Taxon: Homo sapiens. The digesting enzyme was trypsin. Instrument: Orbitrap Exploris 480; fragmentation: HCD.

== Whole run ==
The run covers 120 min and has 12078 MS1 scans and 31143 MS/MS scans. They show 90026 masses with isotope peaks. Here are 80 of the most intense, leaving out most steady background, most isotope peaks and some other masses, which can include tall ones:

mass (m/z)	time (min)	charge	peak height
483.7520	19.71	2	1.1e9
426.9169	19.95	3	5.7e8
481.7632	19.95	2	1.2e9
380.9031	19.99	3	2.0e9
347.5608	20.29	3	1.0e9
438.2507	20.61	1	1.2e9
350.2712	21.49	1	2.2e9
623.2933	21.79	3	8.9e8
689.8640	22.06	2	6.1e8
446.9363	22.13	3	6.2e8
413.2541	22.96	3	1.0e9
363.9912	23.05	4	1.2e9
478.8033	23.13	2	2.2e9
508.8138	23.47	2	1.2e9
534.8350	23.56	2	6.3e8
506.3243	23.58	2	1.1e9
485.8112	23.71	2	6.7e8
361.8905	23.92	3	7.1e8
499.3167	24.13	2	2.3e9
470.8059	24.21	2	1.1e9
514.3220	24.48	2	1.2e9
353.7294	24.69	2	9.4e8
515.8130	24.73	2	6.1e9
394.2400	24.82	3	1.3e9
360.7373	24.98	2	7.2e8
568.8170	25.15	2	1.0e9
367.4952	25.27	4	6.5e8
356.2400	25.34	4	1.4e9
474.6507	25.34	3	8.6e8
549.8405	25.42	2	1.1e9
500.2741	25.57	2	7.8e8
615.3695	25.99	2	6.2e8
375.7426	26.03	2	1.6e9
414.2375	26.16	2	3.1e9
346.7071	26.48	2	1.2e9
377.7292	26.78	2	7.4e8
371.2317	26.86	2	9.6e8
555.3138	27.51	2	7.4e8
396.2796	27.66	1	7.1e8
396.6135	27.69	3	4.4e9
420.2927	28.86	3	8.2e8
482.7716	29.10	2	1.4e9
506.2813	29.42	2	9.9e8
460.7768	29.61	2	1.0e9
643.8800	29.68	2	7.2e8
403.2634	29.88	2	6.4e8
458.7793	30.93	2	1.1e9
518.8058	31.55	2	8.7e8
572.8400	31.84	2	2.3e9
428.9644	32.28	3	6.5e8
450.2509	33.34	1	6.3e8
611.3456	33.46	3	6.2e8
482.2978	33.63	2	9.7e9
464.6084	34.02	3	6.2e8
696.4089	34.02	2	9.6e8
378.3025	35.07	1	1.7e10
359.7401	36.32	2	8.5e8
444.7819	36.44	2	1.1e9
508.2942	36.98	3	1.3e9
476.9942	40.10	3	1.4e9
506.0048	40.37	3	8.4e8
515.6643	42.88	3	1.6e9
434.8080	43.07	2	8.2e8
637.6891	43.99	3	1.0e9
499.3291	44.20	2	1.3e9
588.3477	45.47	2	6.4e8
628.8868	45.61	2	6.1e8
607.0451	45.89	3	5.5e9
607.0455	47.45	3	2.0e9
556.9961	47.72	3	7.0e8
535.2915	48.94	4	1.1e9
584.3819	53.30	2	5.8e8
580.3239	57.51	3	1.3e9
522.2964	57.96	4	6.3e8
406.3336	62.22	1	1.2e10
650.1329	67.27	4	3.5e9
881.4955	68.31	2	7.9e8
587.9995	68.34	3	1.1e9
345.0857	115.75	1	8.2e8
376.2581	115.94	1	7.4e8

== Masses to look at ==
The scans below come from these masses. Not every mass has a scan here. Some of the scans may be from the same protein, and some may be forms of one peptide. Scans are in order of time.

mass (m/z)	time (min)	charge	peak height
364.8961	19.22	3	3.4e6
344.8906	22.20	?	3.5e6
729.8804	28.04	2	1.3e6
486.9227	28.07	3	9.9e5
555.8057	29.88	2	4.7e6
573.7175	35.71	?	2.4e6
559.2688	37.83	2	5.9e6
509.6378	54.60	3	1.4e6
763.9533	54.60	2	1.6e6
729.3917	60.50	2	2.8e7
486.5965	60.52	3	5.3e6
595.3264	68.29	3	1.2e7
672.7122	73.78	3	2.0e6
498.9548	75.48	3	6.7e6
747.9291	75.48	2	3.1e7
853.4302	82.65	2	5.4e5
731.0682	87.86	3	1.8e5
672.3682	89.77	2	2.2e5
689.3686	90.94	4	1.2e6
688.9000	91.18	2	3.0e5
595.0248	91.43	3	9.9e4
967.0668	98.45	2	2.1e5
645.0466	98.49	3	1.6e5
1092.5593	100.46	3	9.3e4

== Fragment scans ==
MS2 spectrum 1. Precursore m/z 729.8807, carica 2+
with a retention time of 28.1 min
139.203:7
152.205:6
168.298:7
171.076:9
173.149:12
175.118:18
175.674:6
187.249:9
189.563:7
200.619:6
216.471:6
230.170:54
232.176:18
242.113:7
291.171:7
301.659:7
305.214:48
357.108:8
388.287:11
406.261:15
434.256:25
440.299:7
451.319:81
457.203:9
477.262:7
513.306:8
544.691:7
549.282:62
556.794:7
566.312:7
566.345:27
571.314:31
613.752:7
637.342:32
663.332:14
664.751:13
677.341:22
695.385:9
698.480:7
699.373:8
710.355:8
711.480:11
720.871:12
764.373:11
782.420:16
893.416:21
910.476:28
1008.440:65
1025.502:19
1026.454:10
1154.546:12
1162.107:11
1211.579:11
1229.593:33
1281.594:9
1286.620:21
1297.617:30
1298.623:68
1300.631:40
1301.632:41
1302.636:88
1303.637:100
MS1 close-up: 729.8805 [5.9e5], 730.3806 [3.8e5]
Fragment ions:
* 451.319 = y1
* 566.345 = y2
* 695.385 = y3
* 782.420 = y4
* 910.476 = y5
* 1025.502 = y6
* 434.256 = b1
* 549.282 = b2
* 677.341 = b3
* 764.373 = b4
* 893.416 = b5
* 1008.440 = b6
* 406.261 = a1
* 720.871 = p-H2O++
* 305.214 = cleaved tag
Call: [TMTpro]-EDQSEDK[TMTpro] (confident)

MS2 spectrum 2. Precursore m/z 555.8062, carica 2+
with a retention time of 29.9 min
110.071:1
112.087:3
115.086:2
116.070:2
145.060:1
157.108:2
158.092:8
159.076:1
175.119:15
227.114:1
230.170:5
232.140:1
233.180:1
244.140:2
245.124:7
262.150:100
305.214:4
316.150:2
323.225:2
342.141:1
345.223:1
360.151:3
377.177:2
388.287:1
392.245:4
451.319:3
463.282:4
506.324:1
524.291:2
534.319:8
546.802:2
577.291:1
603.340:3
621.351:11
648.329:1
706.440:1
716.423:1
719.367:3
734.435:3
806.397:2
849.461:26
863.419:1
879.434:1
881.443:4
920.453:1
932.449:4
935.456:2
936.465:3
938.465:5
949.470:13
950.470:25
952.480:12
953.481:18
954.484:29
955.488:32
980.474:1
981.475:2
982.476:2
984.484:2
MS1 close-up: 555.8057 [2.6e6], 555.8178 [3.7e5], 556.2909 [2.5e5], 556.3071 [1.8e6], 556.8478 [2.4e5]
Fragment ions:
* 175.119 = y1
* 262.150 = y2
* 377.177 = y3
* 577.291 = y5
* 648.329 = y6
* 719.367 = y7
* 392.245 = b1
* 463.282 = b2
* 534.319 = b3
* 621.351 = b4
* 734.435 = b5
* 849.461 = b6
* 157.108 = y1-H2O
* 158.092 = y1-NH3
* 244.140 = y2-H2O
* 245.124 = y2-NH3
* 360.151 = y3-NH3
* 603.340 = b4-H2O
* 716.423 = b5-H2O
* 506.324 = a3
* 706.440 = a5
* 546.802 = p-H2O++
* 159.076 = int. AS
* 316.150 = int. SLN[Deamidated]
* 112.087 = imm R-NH3
* 305.214 = cleaved tag
Call: [TMTpro]-SAASLN[Deamidated]SR (confident)

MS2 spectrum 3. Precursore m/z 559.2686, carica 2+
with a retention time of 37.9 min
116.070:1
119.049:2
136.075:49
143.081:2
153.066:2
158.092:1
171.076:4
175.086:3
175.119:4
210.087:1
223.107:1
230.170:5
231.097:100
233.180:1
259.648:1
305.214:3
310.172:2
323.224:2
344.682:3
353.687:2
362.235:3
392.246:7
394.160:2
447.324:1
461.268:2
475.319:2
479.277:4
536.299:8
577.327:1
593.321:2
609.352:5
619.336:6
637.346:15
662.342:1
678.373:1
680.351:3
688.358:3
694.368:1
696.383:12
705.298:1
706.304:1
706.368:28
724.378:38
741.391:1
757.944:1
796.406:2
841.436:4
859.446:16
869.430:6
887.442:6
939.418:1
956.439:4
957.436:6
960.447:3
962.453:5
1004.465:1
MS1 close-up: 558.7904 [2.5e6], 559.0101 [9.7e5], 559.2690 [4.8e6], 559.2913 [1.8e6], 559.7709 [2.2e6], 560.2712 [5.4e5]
Fragment ions:
* 231.097 = y2
* 394.160 = y3
* 392.246 = b1
* 479.277 = b2
* 536.299 = b3
* 637.346 = b4
* 724.378 = b5
* 887.442 = b6
* 461.268 = b2-H2O
* 619.336 = b4-H2O
* 706.368 = b5-H2O
* 869.430 = b6-H2O
* 609.352 = a4
* 696.383 = a5
* 859.446 = a6
* 136.075 = imm Y
* 305.214 = cleaved tag
Call: [TMTpro]-SSGTSYPD (confident)

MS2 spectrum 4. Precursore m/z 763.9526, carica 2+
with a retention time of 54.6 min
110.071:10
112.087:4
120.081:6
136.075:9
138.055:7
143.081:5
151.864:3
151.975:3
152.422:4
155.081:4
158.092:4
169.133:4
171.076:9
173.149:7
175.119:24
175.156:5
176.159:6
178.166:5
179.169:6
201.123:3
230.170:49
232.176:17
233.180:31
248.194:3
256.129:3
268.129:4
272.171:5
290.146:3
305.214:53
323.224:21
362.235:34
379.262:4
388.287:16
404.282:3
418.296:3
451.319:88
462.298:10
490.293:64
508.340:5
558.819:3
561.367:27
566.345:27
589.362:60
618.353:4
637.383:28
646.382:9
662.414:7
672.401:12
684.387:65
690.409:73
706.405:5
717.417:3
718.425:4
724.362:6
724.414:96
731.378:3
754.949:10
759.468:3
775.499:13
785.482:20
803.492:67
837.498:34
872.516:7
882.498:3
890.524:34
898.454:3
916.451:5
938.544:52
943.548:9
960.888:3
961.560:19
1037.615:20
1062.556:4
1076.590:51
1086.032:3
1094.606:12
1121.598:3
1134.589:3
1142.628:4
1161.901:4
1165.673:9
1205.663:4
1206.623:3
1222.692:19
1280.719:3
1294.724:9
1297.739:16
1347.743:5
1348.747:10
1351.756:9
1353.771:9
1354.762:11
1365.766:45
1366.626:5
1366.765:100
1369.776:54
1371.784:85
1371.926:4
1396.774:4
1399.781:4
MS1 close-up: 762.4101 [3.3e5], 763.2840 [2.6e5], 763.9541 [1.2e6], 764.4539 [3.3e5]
Fragment ions:
* 451.319 = y1
* 566.345 = y2
* 637.383 = y3
* 724.414 = y4
* 837.498 = y5
* 938.544 = y6
* 1037.615 = y7
* 1165.673 = y8
* 362.235 = b1
* 490.293 = b2
* 589.362 = b3
* 690.409 = b4
* 803.492 = b5
* 890.524 = b6
* 961.560 = b7
* 1076.590 = b8
* 706.405 = y4-H2O
* 672.401 = b4-H2O
* 785.482 = b5-H2O
* 872.516 = b6-H2O
* 943.548 = b7-H2O
* 462.298 = a2
* 561.367 = a3
* 662.414 = a4
* 775.499 = a5
* 754.949 = p-H2O++
* 201.123 = int. VT
* 305.214 = cleaved tag
Call: [TMTpro]-GQVTISADK[TMTpro] (confident)

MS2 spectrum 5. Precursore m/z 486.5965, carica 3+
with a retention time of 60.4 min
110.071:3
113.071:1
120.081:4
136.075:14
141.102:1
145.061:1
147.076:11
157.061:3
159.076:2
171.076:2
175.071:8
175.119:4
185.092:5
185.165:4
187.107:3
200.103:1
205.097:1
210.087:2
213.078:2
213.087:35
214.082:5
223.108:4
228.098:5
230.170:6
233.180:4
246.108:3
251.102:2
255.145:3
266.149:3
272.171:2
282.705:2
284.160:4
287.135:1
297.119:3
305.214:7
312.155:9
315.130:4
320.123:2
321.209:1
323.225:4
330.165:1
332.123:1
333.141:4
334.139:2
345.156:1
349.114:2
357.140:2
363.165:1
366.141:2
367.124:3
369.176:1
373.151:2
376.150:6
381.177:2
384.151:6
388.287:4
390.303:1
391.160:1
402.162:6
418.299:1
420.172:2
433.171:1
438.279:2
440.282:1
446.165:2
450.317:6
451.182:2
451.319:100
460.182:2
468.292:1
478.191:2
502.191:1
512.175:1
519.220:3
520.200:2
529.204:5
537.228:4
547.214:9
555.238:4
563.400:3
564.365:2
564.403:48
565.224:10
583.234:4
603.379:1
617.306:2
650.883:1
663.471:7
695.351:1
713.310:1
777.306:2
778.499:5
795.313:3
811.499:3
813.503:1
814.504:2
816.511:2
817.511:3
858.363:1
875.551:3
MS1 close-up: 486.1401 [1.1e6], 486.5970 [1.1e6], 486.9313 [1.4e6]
Fragment ions:
* 451.319 = y1
* 564.403 = y2
* 282.705 = y2++
* 663.471 = y3
* 778.499 = y4
* 875.551 = y5
* 438.279 = y5++
* 175.071 = b2
* 333.141 = b4
* 420.172 = b5
* 583.234 = b6
* 795.313 = b8
* 157.061 = b2-H2O
* 214.082 = b3-H2O
* 315.130 = b4-H2O
* 402.162 = b5-H2O
* 565.224 = b6-H2O
* 777.306 = b8-H2O
* 147.076 = a2
* 555.238 = a6
* 145.061 = int. SG
* 159.076 = int. GT
* 185.092 = int. PD-CO
* 213.087 = int. PD
* 223.108 = int. SY-CO
* 228.098 = int. SGT-H2O
* 246.108 = int. SGT
* 251.102 = int. SY
* 312.155 = int. PDV
* 376.150 = int. YPD
* 136.075 = imm Y
* 305.214 = cleaved tag
Call: SSGTSYPDVLK[TMTpro] (confident)

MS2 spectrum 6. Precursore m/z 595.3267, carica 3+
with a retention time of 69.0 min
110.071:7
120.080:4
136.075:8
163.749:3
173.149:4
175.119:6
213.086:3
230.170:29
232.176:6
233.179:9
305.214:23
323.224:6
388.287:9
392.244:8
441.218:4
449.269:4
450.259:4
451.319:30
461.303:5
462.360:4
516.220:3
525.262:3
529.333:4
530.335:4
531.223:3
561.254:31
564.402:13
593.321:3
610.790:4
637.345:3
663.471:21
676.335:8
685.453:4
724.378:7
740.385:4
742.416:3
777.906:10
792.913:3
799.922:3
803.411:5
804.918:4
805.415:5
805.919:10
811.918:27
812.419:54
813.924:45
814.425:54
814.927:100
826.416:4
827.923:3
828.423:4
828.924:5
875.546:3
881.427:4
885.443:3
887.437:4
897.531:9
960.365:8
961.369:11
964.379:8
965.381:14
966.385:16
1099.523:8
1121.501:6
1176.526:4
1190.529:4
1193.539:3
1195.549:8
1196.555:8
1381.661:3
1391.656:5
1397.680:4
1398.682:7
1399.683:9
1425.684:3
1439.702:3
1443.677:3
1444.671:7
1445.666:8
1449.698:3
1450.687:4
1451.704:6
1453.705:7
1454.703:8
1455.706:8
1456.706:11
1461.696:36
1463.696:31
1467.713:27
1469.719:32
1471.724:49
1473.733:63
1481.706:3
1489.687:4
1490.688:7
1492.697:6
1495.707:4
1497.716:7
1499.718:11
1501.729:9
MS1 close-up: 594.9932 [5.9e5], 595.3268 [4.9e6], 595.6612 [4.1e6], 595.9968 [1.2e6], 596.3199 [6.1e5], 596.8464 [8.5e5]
Fragment ions:
* 451.319 = y1
* 564.402 = y2
* 663.471 = y3
* 897.531 = y5
* 449.269 = y5++
* 392.244 = b1
* 637.345 = b4
* 724.378 = b5
* 887.437 = b6
* 1121.501 = b8
* 136.075 = imm Y
* 305.214 = cleaved tag
Call: [TMTpro]-SSGTSYPDVLK[TMTpro] with a sodium ion in place of a proton (+21.982 Da); the site is not settled (tentative)

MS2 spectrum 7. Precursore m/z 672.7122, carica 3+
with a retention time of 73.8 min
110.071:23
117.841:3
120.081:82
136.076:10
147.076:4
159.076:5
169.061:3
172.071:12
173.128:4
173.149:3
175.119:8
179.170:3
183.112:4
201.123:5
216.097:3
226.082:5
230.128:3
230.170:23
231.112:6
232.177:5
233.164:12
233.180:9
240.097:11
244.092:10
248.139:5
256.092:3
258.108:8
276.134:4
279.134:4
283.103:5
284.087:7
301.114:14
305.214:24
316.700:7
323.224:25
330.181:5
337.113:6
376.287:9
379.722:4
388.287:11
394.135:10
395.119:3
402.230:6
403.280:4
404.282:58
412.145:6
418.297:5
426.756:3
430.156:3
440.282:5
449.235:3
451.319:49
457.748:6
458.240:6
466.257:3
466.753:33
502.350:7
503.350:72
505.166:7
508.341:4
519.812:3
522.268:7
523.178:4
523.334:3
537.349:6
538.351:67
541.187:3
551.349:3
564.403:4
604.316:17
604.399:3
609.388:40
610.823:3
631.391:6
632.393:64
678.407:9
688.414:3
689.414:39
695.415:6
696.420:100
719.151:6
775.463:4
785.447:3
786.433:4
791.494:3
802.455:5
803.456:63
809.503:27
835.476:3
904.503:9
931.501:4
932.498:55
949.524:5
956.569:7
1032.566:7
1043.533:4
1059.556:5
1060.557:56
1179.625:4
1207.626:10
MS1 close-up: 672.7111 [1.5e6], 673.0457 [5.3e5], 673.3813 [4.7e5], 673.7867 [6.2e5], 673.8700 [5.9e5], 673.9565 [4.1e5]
Fragment ions:
* 451.319 = y1
* 538.351 = y2
* 609.388 = y3
* 696.420 = y4
* 809.503 = y5
* 956.569 = y6
* 404.282 = b1
* 503.350 = b2
* 632.393 = b3
* 689.414 = b4
* 803.456 = b5
* 932.498 = b6
* 1060.557 = b7
* 1207.626 = b8
* 678.407 = y4-H2O
* 791.494 = y5-H2O
* 785.447 = b5-H2O
* 786.433 = b5-NH3
* 1043.533 = b7-NH3
* 376.287 = a1
* 604.399 = a3
* 775.463 = a5
* 904.503 = a6
* 1032.566 = a7
* 1179.625 = a8
* 159.076 = int. SA
* 172.071 = int. GN
* 173.128 = int. IS-CO
* 183.112 = int. IS-H2O
* 201.123 = int. IS
* 216.097 = int. NE-CO
* 226.082 = int. NE-H2O
* 240.097 = int. EQ-H2O
* 244.092 = int. NE
* 248.139 = int. QF-CO
* 258.108 = int. EQ
* 276.134 = int. QF
* 283.103 = int. EGN-H2O
* 301.114 = int. EGN
* 430.156 = int. EGNE
* 120.081 = imm F
* 305.214 = cleaved tag
Call: [TMTpro]-VVEGNEQFISASK[TMTpro] (confident)

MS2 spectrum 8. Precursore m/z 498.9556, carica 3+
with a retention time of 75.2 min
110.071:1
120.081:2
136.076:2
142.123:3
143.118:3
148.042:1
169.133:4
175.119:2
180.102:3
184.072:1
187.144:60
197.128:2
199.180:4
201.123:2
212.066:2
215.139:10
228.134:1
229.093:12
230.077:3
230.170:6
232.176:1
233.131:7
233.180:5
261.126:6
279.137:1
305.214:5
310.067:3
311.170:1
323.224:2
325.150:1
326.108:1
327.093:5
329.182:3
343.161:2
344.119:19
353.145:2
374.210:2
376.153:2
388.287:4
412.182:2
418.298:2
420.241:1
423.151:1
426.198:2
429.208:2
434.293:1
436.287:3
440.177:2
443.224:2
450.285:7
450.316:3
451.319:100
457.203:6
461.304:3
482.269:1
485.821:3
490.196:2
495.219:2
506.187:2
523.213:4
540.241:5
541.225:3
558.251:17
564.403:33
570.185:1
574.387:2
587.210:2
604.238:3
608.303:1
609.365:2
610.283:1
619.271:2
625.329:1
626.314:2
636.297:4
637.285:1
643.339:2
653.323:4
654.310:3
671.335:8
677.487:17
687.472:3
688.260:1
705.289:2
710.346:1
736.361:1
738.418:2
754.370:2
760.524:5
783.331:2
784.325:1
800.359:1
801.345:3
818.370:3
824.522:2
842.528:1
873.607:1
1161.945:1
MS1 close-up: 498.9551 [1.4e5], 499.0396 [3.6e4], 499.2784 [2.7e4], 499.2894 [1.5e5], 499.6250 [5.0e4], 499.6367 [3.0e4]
Fragment ions:
* 451.319 = y1
* 564.403 = y2
* 677.487 = y3
* 824.522 = y4
* 215.139 = b2
* 329.182 = b3
* 443.224 = b4
* 558.251 = b5
* 671.335 = b6
* 818.370 = b7
* 434.293 = y1-NH3
* 760.524 = y4-CH4SO
* 873.607 = y5-CH4SO
* 197.128 = b2-H2O
* 311.170 = b3-H2O
* 426.198 = b4-NH3
* 540.241 = b5-H2O
* 541.225 = b5-NH3
* 653.323 = b6-H2O
* 654.310 = b6-NH3
* 754.370 = b7-CH4SO
* 800.359 = b7-H2O
* 801.345 = b7-NH3
* 187.144 = a2
* 643.339 = a6
* 228.134 = int. LN
* 229.093 = int. NN
* 230.077 = int. ND
* 233.131 = int. IM[Oxidation]-CO
* 261.126 = int. IM[Oxidation]
* 343.161 = int. NDI
* 344.119 = int. NND
* 374.210 = int. IM[Oxidation]L
* 376.153 = int. DIM[Oxidation]
* 457.203 = int. LNND
* 490.196 = int. NDIM[Oxidation]
* 305.214 = cleaved tag
Call: TLNNDIM[Oxidation]LIK[TMTpro] (confident)

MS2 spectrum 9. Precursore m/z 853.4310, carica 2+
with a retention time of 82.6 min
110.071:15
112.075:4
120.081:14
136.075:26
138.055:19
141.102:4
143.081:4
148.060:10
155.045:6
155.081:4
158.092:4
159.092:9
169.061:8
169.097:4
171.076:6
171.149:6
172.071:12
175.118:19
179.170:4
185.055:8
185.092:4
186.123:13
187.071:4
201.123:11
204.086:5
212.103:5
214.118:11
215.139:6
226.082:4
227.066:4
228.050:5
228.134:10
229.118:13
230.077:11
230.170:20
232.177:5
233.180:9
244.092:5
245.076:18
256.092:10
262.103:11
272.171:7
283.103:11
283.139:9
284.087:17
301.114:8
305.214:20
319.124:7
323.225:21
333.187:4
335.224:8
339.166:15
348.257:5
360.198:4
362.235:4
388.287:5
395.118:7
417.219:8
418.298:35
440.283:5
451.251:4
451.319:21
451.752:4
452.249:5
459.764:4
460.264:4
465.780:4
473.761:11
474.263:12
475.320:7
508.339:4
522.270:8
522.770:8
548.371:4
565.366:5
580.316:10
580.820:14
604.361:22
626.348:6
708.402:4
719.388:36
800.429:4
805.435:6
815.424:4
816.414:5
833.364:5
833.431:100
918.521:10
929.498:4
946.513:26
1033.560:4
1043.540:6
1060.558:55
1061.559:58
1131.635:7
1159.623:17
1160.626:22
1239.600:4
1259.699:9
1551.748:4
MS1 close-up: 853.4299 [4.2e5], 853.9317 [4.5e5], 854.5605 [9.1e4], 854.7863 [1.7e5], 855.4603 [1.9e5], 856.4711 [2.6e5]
Fragment ions:
* 148.060 = y1
* 262.103 = y2
* 319.124 = y3
* 418.298 = b1
* 475.320 = b2
* 604.361 = b3
* 719.388 = b4
* 833.431 = b5
* 946.513 = b6
* 1060.558 = b7
* 1159.623 = b8
* 244.092 = y2-H2O
* 245.076 = y2-NH3
* 301.114 = y3-H2O
* 815.424 = b5-H2O
* 1043.540 = b7-NH3
* 805.435 = a5
* 918.521 = a6
* 1131.635 = a8
* 305.214 = cleaved tag
* 1061.559 = b7 13C
* 1160.626 = b8 13C
Call: [TMTpro]-LGEDNINVVEGNE (confident)

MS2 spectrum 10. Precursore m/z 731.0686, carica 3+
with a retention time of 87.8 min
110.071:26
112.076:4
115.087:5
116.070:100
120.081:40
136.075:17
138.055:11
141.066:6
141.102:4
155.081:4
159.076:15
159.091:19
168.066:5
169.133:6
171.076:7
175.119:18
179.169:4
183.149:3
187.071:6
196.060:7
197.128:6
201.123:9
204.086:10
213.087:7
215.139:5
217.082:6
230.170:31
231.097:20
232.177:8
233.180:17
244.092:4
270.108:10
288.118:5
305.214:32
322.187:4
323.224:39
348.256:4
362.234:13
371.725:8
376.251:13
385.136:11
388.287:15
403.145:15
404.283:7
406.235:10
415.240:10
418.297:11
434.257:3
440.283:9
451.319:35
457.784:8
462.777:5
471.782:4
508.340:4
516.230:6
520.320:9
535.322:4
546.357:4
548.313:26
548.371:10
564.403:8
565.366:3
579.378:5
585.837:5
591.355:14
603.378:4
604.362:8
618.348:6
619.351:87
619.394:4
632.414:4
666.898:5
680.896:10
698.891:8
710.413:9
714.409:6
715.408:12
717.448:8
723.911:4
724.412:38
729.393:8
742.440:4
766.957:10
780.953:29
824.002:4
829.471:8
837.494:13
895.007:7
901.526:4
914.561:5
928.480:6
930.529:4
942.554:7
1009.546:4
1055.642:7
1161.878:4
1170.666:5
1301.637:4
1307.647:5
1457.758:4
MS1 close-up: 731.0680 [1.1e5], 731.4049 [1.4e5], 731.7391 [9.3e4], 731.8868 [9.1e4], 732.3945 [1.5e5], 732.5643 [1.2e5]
Fragment ions:
* 116.070 = y1
* 231.097 = y2
* 362.234 = b1
* 548.313 = b2
* 619.351 = b3
* 928.480 = b6
* 680.896 = b7++
* 724.412 = b8++
* 780.953 = b9++
* 837.494 = b10++
* 895.007 = b11++
* 930.529 = b12++
* 213.087 = y2-H2O
* 729.393 = y11-H2O++
* 715.408 = b8-H2O++
* 520.320 = a2
* 591.355 = a3
* 270.108 = int. N[Deamidated]AT-H2O
* 288.118 = int. N[Deamidated]AT
* 403.145 = int. N[Deamidated]ATD
* 742.440 = int. PPDK[TMTpro]
* 829.471 = int. PPDK[TMTpro]S
* 942.554 = int. PPDK[TMTpro]SI
* 159.091 = imm W
* 305.214 = cleaved tag
Call: [TMTpro]-GWAPPDK[TMTpro]SIIN[Deamidated]ATDP (confident)

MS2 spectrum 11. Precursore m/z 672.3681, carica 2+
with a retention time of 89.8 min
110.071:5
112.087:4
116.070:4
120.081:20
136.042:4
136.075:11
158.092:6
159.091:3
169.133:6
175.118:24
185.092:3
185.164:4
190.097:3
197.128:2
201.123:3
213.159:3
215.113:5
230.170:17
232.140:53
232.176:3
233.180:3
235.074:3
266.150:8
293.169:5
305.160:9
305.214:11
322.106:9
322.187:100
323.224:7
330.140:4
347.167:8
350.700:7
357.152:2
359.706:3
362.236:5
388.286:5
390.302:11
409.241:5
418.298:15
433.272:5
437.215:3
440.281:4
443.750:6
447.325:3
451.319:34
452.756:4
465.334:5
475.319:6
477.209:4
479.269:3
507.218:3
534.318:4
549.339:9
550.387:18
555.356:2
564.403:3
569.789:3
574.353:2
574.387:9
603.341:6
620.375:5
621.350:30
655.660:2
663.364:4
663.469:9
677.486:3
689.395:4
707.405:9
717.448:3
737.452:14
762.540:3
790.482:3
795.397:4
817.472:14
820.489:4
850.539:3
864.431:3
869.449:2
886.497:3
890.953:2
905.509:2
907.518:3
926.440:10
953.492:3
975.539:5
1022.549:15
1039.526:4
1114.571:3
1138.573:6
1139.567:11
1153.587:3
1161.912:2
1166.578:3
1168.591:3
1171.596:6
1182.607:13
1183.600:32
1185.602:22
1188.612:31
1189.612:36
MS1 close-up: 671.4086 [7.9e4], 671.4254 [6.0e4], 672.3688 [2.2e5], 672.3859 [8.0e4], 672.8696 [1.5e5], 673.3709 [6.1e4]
Fragment ions:
* 175.118 = y1
* 322.187 = y2
* 437.215 = y3
* 795.397 = y7
* 926.440 = y8
* 418.298 = b1
* 549.339 = b2
* 620.375 = b3
* 707.405 = b4
* 820.489 = b5
* 907.518 = b6
* 1022.549 = b7
* 158.092 = y1-NH3
* 305.160 = y2-NH3
* 507.218 = y4-NH3
* 689.395 = b4-H2O
* 390.302 = a1
* 663.364 = p-H2O++
* 112.087 = imm R-NH3
* 120.081 = imm F
* 305.214 = cleaved tag
Call: [TMTpro]-LMASLSDFR (confident)

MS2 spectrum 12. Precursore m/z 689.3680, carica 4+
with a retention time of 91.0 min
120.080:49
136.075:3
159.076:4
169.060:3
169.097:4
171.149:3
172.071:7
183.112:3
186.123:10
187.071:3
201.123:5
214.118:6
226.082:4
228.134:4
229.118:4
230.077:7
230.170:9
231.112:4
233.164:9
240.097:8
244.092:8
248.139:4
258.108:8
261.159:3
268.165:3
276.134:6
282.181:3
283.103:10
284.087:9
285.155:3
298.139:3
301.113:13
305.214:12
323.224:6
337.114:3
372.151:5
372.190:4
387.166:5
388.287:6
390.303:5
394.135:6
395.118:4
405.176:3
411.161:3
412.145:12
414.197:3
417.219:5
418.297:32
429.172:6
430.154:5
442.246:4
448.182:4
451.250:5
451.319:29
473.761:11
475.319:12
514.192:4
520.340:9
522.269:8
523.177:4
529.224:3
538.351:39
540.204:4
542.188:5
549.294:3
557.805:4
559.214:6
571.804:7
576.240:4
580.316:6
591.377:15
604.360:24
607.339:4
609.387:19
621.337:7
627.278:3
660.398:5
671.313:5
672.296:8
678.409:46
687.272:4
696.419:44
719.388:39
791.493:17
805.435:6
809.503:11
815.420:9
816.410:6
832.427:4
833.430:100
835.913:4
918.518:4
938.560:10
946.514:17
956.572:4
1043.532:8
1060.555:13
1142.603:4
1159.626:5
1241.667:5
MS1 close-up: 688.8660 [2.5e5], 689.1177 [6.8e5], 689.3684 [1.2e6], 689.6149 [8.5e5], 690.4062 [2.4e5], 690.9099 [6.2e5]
Fragment ions: -
Call: none found

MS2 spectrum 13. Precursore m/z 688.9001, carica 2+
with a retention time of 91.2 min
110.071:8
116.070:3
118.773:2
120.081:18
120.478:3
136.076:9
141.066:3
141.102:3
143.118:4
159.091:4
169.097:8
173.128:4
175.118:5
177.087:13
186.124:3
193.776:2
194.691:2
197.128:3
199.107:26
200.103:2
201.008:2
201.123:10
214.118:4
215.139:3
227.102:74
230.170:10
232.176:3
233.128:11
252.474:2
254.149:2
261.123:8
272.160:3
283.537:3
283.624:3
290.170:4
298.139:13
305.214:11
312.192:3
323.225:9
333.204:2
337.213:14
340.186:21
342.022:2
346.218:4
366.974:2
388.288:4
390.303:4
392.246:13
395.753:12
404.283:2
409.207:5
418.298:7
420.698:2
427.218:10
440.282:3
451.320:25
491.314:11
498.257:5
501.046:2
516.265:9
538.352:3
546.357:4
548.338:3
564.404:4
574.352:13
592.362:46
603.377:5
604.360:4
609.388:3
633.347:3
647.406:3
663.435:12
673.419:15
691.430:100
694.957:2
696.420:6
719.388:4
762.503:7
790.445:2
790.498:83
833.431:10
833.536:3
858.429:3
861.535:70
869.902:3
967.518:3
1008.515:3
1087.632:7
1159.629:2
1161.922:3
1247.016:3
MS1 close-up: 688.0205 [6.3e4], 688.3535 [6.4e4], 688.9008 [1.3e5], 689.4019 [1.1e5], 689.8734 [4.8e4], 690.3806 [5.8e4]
Fragment ions:
* 177.087 = y2
* 290.170 = y3
* 516.265 = y5
* 392.246 = b1
* 491.314 = b2
* 592.362 = b3
* 691.430 = b4
* 790.498 = b5
* 861.535 = b6
* 1087.632 = b8
* 272.160 = y3-H2O
* 498.257 = y5-H2O
* 574.352 = b3-H2O
* 673.419 = b4-H2O
* 663.435 = a4
* 762.503 = a5
* 833.536 = a6
* 141.102 = int. AP-CO
* 169.097 = int. AP
* 173.128 = int. VT-CO
* 199.107 = int. PE-CO
* 201.123 = int. VT
* 227.102 = int. PE
* 298.139 = int. APE
* 340.186 = int. PEL
* 427.218 = int. PELS
* 305.214 = cleaved tag
Call: [TMTpro]-SVTVVAPELSA (confident)

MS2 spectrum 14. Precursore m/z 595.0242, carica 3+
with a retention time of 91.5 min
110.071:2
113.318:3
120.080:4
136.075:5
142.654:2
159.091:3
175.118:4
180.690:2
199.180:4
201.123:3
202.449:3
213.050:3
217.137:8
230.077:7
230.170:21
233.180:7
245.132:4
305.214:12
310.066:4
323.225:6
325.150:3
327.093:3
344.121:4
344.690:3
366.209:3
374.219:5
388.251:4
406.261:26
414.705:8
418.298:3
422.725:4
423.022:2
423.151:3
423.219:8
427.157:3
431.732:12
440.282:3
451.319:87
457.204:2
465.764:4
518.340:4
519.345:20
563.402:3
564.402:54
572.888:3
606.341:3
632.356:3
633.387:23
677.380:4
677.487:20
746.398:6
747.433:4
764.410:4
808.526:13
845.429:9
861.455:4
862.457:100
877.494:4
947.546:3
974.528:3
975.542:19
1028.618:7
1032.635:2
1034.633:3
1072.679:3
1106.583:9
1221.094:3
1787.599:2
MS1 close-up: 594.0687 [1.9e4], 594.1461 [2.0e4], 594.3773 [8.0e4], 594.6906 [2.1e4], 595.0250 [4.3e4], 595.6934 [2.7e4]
Against scan 8, this peptide measures about 288.21 Da heavier. Shared peaks include scan 8's y1, y2 and y3. Shifted by that mass: that scan's b7 to 1106.583.
Fragment ions:
* 451.319 = y1
* 564.402 = y2
* 677.487 = y3
* 808.526 = y4
* 406.261 = b1
* 519.345 = b2
* 633.387 = b3
* 747.433 = b4
* 862.457 = b5
* 975.542 = b6
* 1106.583 = b7
* 845.429 = b5-NH3
* 947.546 = a6
* 217.137 = int. IM-CO
* 230.077 = int. ND
* 245.132 = int. IM
* 344.121 = int. NND
* 457.204 = int. LNND
* 305.214 = cleaved tag
Call: [TMTpro]-TLNNDIMLIK[TMTpro] (confident)

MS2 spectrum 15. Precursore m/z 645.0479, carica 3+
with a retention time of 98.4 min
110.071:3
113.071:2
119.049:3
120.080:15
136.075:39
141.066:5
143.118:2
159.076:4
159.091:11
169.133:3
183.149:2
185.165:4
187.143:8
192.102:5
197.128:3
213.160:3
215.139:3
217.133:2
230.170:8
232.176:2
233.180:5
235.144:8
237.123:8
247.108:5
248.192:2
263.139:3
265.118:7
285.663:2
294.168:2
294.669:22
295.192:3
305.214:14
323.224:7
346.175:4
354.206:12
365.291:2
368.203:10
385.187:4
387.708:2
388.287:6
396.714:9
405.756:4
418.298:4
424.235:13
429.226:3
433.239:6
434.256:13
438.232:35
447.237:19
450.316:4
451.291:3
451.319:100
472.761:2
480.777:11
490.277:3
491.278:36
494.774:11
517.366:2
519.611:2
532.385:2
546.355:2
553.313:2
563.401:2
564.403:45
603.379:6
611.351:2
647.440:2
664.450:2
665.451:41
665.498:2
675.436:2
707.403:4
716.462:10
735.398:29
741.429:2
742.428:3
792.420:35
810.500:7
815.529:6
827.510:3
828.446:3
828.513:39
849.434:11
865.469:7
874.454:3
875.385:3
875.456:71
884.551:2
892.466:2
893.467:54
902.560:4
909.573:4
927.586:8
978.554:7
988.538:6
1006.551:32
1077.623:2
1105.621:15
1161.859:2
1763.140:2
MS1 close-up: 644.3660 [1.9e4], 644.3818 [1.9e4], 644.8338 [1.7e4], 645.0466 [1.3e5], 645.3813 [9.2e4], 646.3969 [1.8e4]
Fragment ions:
* 451.319 = y1
* 564.403 = y2
* 665.451 = y3
* 828.513 = y4
* 927.586 = y5
* 434.256 = b1
* 491.278 = b2
* 735.398 = b4
* 792.420 = b5
* 893.467 = b6
* 1006.551 = b7
* 1105.621 = b8
* 647.440 = y3-H2O
* 810.500 = y4-H2O
* 405.756 = y4-H2O++
* 909.573 = y5-H2O
* 875.456 = b6-H2O
* 988.538 = b7-H2O
* 707.403 = a4
* 865.469 = a6
* 978.554 = a7
* 1077.623 = a8
* 141.066 = int. GT-H2O
* 159.076 = int. GT
* 185.165 = int. LV-CO
* 187.143 = int. TL-CO
* 197.128 = int. TL-H2O
* 213.160 = int. LV
* 215.139 = int. TL
* 235.144 = int. VY-CO
* 237.123 = int. YT-CO
* 247.108 = int. YT-H2O
* 263.139 = int. VY
* 265.118 = int. YT
* 120.080 = imm F
* 136.075 = imm Y
* 305.214 = cleaved tag
Call: [TMTpro]-EGPFGTLVYTIK[TMTpro] (confident)

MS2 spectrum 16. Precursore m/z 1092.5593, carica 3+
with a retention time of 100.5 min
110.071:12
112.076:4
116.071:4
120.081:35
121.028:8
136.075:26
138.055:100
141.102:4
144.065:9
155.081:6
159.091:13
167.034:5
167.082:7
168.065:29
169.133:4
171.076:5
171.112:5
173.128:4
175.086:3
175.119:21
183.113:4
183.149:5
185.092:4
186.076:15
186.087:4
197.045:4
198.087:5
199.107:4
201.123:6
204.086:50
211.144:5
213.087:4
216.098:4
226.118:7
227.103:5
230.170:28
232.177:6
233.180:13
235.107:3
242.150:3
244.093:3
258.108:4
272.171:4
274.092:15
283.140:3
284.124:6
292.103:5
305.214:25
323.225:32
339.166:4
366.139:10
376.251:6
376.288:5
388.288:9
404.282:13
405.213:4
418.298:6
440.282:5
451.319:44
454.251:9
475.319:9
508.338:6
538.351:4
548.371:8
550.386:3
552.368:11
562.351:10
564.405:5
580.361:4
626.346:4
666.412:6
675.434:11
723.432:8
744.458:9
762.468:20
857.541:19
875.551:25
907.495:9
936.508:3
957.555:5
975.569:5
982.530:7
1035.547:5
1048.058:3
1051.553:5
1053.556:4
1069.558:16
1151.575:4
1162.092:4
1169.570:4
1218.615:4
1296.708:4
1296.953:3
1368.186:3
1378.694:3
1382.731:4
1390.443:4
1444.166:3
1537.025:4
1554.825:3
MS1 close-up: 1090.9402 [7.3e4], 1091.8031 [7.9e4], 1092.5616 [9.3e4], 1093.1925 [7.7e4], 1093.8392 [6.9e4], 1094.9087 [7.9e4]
Fragment ions:
* 451.319 = y1
* 552.368 = y2
* 666.412 = y3
* 723.432 = y4
* 1053.556 = y7
* 404.282 = b1
* 475.319 = b2
* 562.351 = b3
* 675.434 = b4
* 762.468 = b5
* 875.551 = b6
* 1035.547 = y7-H2O
* 744.458 = b5-H2O
* 857.541 = b6-H2O
* 376.288 = a1
* 198.087 = int. SAG-H2O
* 216.098 = int. SAG
* 159.091 = imm W
* 305.214 = cleaved tag
Call: [TMTpro]-VASISLPTSC[Carbamidomethyl]ASAGTQ[Deamidated]C[Carbamidomethyl]LISGWGNTK[TMTpro] (tentative); alternatively [TMTpro]-VASISLPTSC[Carbamidomethyl]ASAGTQC[Carbamidomethyl]LISGWGNTK[TMTpro] via the M+1 peak (doubtful)
The extra dalton could be deamidation or an isotope peak.

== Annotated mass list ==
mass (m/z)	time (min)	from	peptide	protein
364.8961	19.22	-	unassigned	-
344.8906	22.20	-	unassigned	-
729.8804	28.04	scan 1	[TMTpro]-EDQSEDK[TMTpro]	TGFB1I1
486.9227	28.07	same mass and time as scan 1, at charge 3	[TMTpro]-EDQSEDK[TMTpro]	TGFB1I1
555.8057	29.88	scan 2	[TMTpro]-SAASLN[Deamidated]SR	PRSS1 of Bos taurus, a contaminant
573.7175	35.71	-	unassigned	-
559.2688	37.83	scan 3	[TMTpro]-SSGTSYPD	PRSS1 of Bos taurus, a contaminant
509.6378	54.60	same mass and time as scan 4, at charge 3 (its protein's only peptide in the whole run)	[TMTpro]-GQVTISADK[TMTpro]	IGHV5-51 (rests on one peptide)
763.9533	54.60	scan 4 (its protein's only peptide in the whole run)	[TMTpro]-GQVTISADK[TMTpro]	IGHV5-51 (rests on one peptide)
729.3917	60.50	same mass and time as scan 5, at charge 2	SSGTSYPDVLK[TMTpro]	PRSS1 of Bos taurus, a contaminant
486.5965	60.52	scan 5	SSGTSYPDVLK[TMTpro]	PRSS1 of Bos taurus, a contaminant
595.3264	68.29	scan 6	[TMTpro]-SSGTSYPDVLK[TMTpro] and a sodium ion in place of a proton (+21.982 Da), position not fixed by the fragments (only a guess)	PRSS1 of Bos taurus, a contaminant, if the peptide is right
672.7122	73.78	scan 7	[TMTpro]-VVEGNEQFISASK[TMTpro]	PRSS1 of Bos taurus, a contaminant
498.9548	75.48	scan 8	TLNNDIM[Oxidation]LIK[TMTpro]	PRSS1 of Bos taurus, a contaminant
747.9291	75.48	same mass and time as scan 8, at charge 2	TLNNDIM[Oxidation]LIK[TMTpro]	PRSS1 of Bos taurus, a contaminant
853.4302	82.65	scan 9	[TMTpro]-LGEDNINVVEGNE	PRSS1 of Bos taurus, a contaminant
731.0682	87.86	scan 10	[TMTpro]-GWAPPDK[TMTpro]SIIN[Deamidated]ATDP	TIMP3
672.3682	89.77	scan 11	[TMTpro]-LMASLSDFR	TGFB1I1
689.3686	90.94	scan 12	unassigned	-
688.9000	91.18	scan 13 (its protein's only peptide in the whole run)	[TMTpro]-SVTVVAPELSA	EPB42 (rests on one peptide)
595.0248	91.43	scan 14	[TMTpro]-TLNNDIMLIK[TMTpro]	PRSS1 of Bos taurus, a contaminant
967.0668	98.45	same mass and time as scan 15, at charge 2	[TMTpro]-EGPFGTLVYTIK[TMTpro]	TIMP3
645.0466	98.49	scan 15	[TMTpro]-EGPFGTLVYTIK[TMTpro]	TIMP3
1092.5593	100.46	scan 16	[TMTpro]-VASISLPTSC[Carbamidomethyl]ASAGTQ[Deamidated]C[Carbamidomethyl]LISGWGNTK[TMTpro] (uncertain)	PRSS1 of Bos taurus, a contaminant

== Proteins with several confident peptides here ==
- Scans 1 and 11: 2 peptides of Transforming growth factor beta-1-induced transcript 1 protein (TGFB1I1, O43294). These scans cover residues 127-133 and 161-169 of its 461 residues.
- Scans 2, 3, 5, 7, 8, 9, 14 and 16: 7 peptides of Serine protease 1 (PRSS1, P00760, Bos taurus), a common contaminant. These scans cover residues 73-92, 103-112 and 115-159 of its 246 residues. Scan 6 may belong here too.
- Scans 10 and 15: 2 peptides of Metalloproteinase inhibitor 3 (TIMP3, P35625). These scans cover residues 54-65 and 197-211 of its 211 residues.